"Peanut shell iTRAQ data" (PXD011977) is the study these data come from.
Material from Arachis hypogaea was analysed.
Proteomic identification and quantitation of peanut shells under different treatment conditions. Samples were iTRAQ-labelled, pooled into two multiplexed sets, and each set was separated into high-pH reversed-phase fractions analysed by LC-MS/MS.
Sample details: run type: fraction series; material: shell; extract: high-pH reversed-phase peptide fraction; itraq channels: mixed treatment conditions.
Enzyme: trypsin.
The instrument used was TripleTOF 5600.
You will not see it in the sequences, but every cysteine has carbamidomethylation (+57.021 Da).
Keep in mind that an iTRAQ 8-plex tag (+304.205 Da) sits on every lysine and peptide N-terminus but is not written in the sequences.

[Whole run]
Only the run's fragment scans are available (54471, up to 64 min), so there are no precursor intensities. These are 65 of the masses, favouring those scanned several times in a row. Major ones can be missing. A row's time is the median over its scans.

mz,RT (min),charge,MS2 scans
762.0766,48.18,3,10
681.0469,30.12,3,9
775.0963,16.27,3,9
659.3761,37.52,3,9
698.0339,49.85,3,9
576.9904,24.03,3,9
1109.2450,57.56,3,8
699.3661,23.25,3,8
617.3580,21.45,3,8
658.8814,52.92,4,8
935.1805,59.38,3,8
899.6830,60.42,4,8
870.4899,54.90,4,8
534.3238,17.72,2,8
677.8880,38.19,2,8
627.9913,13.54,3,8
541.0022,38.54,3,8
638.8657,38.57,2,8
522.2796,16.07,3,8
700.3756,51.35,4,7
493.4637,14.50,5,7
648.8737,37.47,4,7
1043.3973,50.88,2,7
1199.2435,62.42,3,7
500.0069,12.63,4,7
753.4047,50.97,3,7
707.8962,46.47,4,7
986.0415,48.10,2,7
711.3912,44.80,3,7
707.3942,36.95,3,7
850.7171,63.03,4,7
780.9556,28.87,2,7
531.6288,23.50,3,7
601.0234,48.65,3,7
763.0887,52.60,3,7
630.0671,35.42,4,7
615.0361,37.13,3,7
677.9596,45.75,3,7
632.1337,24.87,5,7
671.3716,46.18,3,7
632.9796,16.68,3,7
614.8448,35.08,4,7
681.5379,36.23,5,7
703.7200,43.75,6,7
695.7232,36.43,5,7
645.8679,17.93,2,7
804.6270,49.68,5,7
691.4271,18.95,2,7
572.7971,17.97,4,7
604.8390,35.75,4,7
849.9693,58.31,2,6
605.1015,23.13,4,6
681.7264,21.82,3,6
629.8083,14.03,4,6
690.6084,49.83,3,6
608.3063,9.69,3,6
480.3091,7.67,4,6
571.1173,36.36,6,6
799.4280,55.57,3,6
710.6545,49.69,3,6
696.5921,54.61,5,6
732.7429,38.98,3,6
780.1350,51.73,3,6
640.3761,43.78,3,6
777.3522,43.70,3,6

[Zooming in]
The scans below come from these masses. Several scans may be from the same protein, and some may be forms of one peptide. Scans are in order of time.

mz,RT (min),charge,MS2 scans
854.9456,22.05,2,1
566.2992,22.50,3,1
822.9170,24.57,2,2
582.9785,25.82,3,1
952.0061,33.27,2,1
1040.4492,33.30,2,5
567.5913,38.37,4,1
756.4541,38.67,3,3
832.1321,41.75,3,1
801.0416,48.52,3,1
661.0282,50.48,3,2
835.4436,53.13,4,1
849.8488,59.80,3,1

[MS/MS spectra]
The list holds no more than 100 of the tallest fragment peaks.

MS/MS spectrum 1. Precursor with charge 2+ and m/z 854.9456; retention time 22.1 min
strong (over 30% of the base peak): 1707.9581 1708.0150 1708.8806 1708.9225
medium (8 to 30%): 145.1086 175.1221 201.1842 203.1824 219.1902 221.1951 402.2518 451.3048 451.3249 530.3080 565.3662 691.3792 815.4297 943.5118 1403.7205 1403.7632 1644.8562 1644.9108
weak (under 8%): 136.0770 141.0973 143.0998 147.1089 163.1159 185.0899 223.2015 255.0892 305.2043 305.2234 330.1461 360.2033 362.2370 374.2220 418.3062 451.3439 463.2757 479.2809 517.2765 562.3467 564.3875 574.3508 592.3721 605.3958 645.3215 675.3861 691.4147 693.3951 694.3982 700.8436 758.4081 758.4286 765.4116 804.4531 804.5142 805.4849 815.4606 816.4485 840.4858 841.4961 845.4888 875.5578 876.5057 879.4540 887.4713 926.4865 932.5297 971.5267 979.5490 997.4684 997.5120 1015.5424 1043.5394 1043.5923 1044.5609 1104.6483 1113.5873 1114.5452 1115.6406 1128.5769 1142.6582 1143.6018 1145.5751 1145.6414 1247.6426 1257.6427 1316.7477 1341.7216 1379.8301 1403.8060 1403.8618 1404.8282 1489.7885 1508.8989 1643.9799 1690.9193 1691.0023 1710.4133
Peak assignments: 175.1221 (y1); 402.2518 (y3); 517.2765 (y4); 645.3215 (y5); 758.4081 (y6); 887.4713 (y7); 1015.5424 (y8); 1257.6427 (y10); 997.5120 (y8-H2O)
Suggested sequence: M(ox)ELQEIQDNIR, 90%
From: Uncharacterized protein (Ahy_A03g015895, A0A445E1S0)

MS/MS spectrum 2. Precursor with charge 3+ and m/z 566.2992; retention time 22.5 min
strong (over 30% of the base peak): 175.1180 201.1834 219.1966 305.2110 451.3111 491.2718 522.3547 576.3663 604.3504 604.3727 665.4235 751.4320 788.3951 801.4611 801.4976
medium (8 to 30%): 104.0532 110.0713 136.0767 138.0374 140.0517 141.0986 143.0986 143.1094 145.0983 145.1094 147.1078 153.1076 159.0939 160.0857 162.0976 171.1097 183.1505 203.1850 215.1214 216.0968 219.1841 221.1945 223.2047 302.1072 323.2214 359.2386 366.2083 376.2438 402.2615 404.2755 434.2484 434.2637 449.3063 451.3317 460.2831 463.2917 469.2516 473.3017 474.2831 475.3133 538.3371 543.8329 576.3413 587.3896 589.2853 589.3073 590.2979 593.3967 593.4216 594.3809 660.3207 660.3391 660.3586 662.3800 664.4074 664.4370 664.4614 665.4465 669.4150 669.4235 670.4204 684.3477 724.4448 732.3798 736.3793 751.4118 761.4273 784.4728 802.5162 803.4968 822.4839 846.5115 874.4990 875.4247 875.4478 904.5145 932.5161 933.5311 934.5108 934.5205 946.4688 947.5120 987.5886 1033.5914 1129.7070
Peak assignments: 175.1180 (y1); 359.2386 (y3); 589.2853 (y5); 660.3391 (y6); 788.3951 (y8); 875.4247 (y9); 946.4688 (y10); 434.2484 (b1); 491.2718 (b2); 604.3504 (b3); 751.4320 (b4); 576.3663 (a3); 305.2110 (whole tag)
Suggested sequence: EGIFASGAADDAIR, 99%
From: Probable cytosolic iron-sulfur protein assembly protein CIAO1 homolog (Ahy_B06g083268, A0A444YPI3)

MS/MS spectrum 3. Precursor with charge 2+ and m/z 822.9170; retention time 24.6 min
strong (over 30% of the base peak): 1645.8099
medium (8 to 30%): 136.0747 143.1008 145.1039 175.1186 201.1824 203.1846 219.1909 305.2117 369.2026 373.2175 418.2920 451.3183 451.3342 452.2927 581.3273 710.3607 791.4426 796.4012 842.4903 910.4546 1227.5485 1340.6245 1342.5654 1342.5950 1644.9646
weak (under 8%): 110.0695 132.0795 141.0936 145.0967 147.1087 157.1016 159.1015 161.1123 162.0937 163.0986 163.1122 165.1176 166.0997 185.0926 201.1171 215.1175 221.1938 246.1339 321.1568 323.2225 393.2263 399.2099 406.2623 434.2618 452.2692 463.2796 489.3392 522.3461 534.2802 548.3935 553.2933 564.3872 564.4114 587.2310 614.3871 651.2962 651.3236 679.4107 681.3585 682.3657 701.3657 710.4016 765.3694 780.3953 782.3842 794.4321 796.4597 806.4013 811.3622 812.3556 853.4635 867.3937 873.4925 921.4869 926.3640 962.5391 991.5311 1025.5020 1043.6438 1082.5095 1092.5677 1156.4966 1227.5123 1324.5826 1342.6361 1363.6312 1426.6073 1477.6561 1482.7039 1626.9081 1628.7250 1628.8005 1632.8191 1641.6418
Peak assignments: 175.1186 (y1); 811.3622 (y7); 1156.4966 (y10); 1227.5485 (y11); 418.2920 (b1); 489.3392 (b2); 1092.5677 (b7); 321.1568 (y2-NH3); 136.0747 (imm(Y)); 305.2117 (whole tag)
Suggested sequence: LAMVDEEGSAYR, 90%
From: UDP-glycosyltransferases domain-containing protein (Ahy_A10g050770, A0A445BAG5)

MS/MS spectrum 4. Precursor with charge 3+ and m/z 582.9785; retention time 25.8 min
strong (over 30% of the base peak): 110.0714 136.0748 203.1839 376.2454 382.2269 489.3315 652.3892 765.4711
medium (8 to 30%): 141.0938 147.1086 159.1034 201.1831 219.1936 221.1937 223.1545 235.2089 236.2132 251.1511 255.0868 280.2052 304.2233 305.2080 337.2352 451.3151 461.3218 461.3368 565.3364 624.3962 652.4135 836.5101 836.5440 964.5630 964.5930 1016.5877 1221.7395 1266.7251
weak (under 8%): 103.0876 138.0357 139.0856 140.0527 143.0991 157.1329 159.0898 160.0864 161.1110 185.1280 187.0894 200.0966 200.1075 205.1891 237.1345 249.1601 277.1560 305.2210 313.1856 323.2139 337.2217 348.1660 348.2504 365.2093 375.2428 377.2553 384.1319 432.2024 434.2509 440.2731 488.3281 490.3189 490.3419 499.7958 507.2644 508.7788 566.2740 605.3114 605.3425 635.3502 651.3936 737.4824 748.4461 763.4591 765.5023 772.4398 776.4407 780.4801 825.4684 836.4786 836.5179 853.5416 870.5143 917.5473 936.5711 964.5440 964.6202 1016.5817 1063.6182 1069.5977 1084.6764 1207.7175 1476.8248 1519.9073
Peak assignments: -
Suggested sequence: no confident match

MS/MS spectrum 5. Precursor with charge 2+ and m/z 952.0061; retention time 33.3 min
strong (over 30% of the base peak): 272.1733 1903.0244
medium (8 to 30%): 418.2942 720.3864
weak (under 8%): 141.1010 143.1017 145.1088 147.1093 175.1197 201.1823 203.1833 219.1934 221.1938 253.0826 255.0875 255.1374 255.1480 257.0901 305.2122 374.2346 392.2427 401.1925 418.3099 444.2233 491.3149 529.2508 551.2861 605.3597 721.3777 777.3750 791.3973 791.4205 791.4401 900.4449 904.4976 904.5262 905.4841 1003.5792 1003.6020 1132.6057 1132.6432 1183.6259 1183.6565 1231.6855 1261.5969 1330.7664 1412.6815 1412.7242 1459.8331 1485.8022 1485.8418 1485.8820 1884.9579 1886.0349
Peak assignments: 175.1197 (y1); 272.1733 (y2); 444.2233 (y4); 900.4449 (y8); 1183.6259 (y11); 1412.6815 (y13); 392.2427 (b1); 491.3149 (b2); 605.3597 (b3); 720.3864 (b4); 791.4205 (b5); 904.4976 (b6); 1003.5792 (b7); 1132.6057 (b8); 1231.6855 (b9); 1330.7664 (b10); 255.1480 (y2-NH3); 1903.0244 (prec); 305.2122 (whole tag)
Suggested sequence: SVNDAIVEVVEGDPR, 99%
From: UspA domain-containing protein (Ahy_B06g080546, A0A444YI97)

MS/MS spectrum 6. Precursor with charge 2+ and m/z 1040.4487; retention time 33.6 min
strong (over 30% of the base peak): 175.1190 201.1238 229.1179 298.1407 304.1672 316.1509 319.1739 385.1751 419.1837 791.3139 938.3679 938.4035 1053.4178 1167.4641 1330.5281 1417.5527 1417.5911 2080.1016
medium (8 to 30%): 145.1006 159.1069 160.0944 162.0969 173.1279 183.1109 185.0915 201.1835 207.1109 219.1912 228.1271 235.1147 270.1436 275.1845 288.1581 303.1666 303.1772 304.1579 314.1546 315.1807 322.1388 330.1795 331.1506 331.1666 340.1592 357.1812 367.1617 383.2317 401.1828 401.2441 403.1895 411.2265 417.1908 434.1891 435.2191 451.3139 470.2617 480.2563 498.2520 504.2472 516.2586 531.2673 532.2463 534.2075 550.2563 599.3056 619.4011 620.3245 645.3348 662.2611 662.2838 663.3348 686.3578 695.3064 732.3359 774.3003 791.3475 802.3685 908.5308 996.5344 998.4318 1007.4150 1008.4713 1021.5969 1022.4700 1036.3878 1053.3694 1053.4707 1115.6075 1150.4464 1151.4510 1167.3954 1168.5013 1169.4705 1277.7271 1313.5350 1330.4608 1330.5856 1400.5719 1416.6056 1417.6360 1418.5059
Peak assignments: -
Suggested sequence: unassigned

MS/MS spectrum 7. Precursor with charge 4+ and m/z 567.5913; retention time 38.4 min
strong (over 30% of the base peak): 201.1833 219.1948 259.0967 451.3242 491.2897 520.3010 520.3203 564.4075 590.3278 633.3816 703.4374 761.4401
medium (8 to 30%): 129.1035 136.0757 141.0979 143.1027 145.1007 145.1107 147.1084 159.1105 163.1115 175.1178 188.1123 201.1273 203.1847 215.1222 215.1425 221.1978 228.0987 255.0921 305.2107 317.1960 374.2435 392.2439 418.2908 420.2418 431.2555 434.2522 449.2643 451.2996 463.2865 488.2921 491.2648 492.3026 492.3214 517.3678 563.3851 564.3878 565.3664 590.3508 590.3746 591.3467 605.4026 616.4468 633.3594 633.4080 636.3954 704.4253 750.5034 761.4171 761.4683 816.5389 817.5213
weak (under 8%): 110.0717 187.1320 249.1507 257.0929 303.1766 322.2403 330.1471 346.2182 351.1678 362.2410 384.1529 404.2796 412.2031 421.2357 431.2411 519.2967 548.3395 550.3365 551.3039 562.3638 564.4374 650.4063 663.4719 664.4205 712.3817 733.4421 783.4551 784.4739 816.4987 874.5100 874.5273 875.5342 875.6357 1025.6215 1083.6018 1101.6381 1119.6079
Peak assignments: 451.3242 (y1); 564.4075 (y2); 663.4719 (y3); 750.5034 (y4); 392.2439 (b1); 449.2643 (b2); 520.3010 (b3); 633.3816 (b4); 761.4401 (b5); 874.5273 (b6); 431.2555 (b2-H2O); 1101.6381 (b9-H2O); 492.3026 (a3); 305.2107 (whole tag); 875.5342 (b6 iso1)
Suggested sequence: SGALQLTSGVEGLSVLK, 99%
From: Uricase (Ahy_A02g006963, A0A445EB85)

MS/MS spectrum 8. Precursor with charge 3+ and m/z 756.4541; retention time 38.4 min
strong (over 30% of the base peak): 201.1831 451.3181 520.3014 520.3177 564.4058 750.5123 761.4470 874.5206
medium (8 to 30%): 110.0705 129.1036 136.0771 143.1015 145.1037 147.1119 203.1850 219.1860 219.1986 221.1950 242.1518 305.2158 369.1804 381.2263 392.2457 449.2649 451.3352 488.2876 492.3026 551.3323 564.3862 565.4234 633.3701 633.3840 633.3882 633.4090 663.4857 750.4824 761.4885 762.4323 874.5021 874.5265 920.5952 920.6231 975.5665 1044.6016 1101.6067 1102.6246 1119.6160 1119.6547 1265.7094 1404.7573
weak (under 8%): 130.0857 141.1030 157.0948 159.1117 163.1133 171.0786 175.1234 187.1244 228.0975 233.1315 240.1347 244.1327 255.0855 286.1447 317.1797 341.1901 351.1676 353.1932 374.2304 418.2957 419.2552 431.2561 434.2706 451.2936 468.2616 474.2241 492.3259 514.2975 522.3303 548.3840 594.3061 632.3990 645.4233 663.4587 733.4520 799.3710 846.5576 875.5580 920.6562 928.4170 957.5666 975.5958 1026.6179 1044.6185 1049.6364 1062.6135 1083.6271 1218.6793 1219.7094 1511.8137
The same neutral mass as scan 7, in a different charge state and at about the same time. The peaks in common include scan 7's b3, b4, b5, b6, y1, y2, y3 and y4.
Peak assignments: 451.3181 (y1); 564.4058 (y2); 663.4587 (y3); 750.5123 (y4); 920.5952 (y6); 1049.6364 (y7); 392.2457 (b1); 449.2649 (b2); 520.3014 (b3); 633.3882 (b4); 761.4470 (b5); 874.5265 (b6); 975.5665 (b7); 1062.6135 (b8); 1119.6160 (b9); 1218.6793 (b10); 1404.7573 (b12); 846.5576 (y5-NH3); 431.2561 (b2-H2O); 957.5666 (b7-H2O); 1044.6016 (b8-H2O); 1101.6067 (b9-H2O); 1102.6246 (b9-NH3); 492.3026 (a3); 733.4520 (a5)
Suggested sequence: SGALQLTSGVEGLSVLK, 99%
From: Uricase (Ahy_A02g006963, A0A445EB85)

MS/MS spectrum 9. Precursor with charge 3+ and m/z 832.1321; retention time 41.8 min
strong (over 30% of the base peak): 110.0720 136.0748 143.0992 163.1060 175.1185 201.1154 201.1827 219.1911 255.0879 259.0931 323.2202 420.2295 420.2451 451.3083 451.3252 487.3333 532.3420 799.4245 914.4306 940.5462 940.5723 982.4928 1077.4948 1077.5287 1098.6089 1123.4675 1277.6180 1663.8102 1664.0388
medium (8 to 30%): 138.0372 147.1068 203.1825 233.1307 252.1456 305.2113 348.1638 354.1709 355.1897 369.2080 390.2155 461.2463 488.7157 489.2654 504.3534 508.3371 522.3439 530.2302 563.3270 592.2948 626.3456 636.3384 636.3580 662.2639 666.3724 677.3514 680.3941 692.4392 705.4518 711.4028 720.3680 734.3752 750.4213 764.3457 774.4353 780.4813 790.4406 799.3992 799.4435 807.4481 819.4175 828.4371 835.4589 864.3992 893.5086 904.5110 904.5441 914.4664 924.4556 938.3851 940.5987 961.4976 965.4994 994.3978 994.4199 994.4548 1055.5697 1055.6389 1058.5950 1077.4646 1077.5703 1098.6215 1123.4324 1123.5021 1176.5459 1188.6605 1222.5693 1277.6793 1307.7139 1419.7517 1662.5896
Peak assignments: 451.3252 (y1); 508.3371 (y2); 705.4518 (b4); 904.5441 (b6); 420.2295 (y5-NH3++); 110.0720 (imm(H)); 305.2113 (whole tag)
Suggested sequence: LSLSAQAQEVHGLNFSGK, 55%
From: DUF4378 domain-containing protein (Ahy_A01g001042, A0A445ELX7), if the peptide is right

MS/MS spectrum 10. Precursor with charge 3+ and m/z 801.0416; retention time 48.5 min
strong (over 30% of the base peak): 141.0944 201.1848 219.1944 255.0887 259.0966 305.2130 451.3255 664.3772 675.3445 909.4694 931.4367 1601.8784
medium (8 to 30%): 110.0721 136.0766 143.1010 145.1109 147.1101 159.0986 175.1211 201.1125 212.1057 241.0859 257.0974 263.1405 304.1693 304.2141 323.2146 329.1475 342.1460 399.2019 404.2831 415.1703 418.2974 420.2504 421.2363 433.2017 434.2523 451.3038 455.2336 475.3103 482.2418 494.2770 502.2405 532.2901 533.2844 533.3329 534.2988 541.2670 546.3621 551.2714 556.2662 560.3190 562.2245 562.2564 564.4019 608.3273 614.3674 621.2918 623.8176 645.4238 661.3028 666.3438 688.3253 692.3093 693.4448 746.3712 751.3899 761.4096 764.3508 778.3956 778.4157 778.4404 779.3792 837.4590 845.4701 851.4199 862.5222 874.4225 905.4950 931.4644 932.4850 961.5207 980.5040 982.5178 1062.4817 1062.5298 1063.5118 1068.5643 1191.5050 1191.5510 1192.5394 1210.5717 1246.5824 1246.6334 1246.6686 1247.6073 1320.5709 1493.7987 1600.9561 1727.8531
Peak assignments: 175.1211 (y1); 433.2017 (y3); 562.2564 (y4); 746.3712 (y6); 874.4225 (y7); 931.4367 (y8); 1062.4817 (y9); 1191.5510 (y10); 1320.5709 (y11); 551.2714 (b2); 664.3772 (b3); 778.4157 (b4); 980.5040 (b6); 1210.5717 (b8); 1063.5118 (b7-H2O); 305.2130 (whole tag)
Suggested sequence: DMLNMATEEMGQAIEEER, 50% / DMINMATEEMGQAIEEER, 50%
Leucine and isoleucine cannot be told apart here.
From: Peptide chain release factor domain-containing protein (Ahy_A06g027193, A0A445CMW4)

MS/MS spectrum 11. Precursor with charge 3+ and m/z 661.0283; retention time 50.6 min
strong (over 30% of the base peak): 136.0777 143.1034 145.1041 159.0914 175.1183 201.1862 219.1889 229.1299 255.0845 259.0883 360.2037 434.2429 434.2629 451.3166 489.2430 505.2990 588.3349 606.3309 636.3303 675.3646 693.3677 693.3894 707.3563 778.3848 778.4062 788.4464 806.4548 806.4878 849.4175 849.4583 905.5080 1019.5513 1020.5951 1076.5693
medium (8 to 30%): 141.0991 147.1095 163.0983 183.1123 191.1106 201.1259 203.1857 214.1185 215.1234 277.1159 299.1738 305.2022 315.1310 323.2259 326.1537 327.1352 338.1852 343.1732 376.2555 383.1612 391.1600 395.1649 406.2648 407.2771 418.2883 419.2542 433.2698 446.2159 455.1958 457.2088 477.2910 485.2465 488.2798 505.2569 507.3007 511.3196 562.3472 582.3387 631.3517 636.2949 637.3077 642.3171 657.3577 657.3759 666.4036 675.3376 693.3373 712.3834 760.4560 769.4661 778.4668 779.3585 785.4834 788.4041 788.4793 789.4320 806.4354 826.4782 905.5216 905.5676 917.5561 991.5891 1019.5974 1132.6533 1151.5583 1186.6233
Peak assignments: 175.1183 (y1); 360.2037 (y3); 489.2430 (y4); 707.3563 (y6); 778.3848 (y7); 849.4175 (y8); 1076.5693 (y10); 434.2629 (b1); 505.2990 (b2); 606.3309 (b3); 693.3677 (b4); 806.4548 (b5); 905.5216 (b6); 1019.5513 (b7); 1132.6533 (b8); 229.1299 (y2-NH3); 343.1732 (y3-NH3); 636.3303 (y12-NH3++); 588.3349 (b3-H2O); 675.3646 (b4-H2O); 788.4464 (b5-H2O); 406.2648 (a1); 477.2910 (a2); 778.4668 (a5); 214.1185 (AAA internal); 299.1738 (NLA internal); 315.1310 (ENA internal); 391.1600 (FEN internal)
Suggested sequence: EATSIVNLAAAFENAR, 99%
From: Serine aminopeptidase S33 domain-containing protein (Ahy_B01g054972, A0A445AUQ1)

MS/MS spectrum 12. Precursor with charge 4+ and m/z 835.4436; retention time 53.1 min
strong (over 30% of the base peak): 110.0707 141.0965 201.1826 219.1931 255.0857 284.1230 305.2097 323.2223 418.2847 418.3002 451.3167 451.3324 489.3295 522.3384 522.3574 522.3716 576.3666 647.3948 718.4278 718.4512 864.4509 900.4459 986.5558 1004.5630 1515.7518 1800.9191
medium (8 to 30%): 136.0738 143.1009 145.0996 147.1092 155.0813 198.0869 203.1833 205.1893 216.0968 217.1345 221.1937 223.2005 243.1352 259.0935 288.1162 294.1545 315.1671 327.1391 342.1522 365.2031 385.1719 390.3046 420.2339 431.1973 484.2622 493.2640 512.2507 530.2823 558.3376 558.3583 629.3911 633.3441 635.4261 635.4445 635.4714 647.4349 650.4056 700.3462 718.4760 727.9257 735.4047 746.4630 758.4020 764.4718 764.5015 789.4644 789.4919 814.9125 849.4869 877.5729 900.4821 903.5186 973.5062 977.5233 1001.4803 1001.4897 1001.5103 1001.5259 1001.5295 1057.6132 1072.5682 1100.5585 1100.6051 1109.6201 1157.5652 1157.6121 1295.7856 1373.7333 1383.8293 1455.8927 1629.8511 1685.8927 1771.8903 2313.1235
Peak assignments: 451.3167 (y1); 522.3574 (y2); 635.4445 (y3); 764.4718 (y4); 877.5729 (y5); 418.3002 (b1); 735.4047 (b4); 864.4509 (b5); 1001.5103 (b6); 1100.5585 (b7); 1157.6121 (b8); 1515.7518 (b11); 814.9125 (b12++); 1685.8927 (b13); 900.4459 (b14++); 746.4630 (y4-H2O); 2313.1235 (b19-H2O); 1157.5652 (b19-NH3++); 390.3046 (a1); 973.5062 (a6); 284.1230 (PGE internal); 431.1973 (PGEF internal); 110.0707 (imm(H))
Suggested sequence: LMEGEHVGPFNLGNPGEFTMLELAK, 99%
From: UDP-glucuronate decarboxylase (Ahy_A02g005030, A0A445E5X8)

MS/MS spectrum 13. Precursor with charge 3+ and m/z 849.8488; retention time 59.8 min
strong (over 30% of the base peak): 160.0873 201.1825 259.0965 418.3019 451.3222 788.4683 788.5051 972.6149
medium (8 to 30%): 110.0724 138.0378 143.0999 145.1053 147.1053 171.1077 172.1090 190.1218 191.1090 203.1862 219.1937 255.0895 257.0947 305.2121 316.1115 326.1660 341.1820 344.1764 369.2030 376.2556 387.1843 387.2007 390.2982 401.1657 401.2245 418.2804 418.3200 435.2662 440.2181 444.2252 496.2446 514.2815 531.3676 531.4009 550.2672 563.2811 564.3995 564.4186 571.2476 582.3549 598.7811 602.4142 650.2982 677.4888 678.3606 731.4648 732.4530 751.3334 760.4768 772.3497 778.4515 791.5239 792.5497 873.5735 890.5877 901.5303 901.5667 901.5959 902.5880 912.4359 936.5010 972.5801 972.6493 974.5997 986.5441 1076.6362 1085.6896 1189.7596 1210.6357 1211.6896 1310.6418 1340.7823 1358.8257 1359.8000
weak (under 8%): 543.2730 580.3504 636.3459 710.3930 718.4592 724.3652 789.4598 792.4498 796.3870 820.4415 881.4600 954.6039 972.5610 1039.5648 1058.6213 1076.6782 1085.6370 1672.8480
Peak assignments: 451.3222 (y1); 564.3995 (y2); 677.4888 (y3); 791.5239 (y4); 890.5877 (y5); 1076.6782 (y7); 1189.7596 (y8); 418.3019 (b1); 602.4142 (b3); 731.4648 (b4); 788.4683 (b5); 901.5667 (b6); 972.6149 (b7); 1085.6896 (b8); 873.5735 (y5-NH3); 954.6039 (b7-H2O); 1340.7823 (b11-H2O); 390.2982 (a1); 305.2121 (whole tag)
Suggested sequence: IIAEGIALGTDIGEVNLLK, 99%
From: Ubiquinone biosynthesis monooxygenase COQ6, mitochondrial (COQ6, A0A444ZKL5)

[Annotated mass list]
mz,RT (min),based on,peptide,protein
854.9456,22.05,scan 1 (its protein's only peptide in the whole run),M(ox)ELQEIQDNIR,Uncharacterized protein (A0A445E1S0) (rests on one peptide)
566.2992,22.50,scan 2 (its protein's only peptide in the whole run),EGIFASGAADDAIR,Probable cytosolic iron-sulfur protein assembly protein CIAO1 homolog (A0A444YPI3) (rests on one peptide)
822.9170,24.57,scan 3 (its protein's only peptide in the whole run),LAMVDEEGSAYR,UDP-glycosyltransferases domain-containing protein (A0A445BAG5) (rests on one peptide)
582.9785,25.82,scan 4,unknown,-
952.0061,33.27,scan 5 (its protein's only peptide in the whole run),SVNDAIVEVVEGDPR,UspA domain-containing protein (A0A444YI97) (rests on one peptide)
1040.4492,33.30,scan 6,unknown,-
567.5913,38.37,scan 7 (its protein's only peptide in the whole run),SGALQLTSGVEGLSVLK,Uricase (A0A445EB85) (rests on one peptide)
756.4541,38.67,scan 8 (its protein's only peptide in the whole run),SGALQLTSGVEGLSVLK,Uricase (A0A445EB85) (rests on one peptide)
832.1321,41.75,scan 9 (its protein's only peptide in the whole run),LSLSAQAQEVHGLNFSGK (uncertain),"DUF4378 domain-containing protein (A0A445ELX7), if the peptide is right (rests on one peptide)"
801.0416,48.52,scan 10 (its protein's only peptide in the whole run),DMLNMATEEMGQAIEEER (I or L uncertain),Peptide chain release factor domain-containing protein (A0A445CMW4) (rests on one peptide)
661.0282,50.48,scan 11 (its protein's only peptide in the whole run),EATSIVNLAAAFENAR,Serine aminopeptidase S33 domain-containing protein (A0A445AUQ1) (rests on one peptide)
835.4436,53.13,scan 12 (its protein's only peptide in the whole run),LMEGEHVGPFNLGNPGEFTMLELAK,UDP-glucuronate decarboxylase (A0A445E5X8) (rests on one peptide)
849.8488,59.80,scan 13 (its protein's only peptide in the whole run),IIAEGIALGTDIGEVNLLK,COQ6 (rests on one peptide)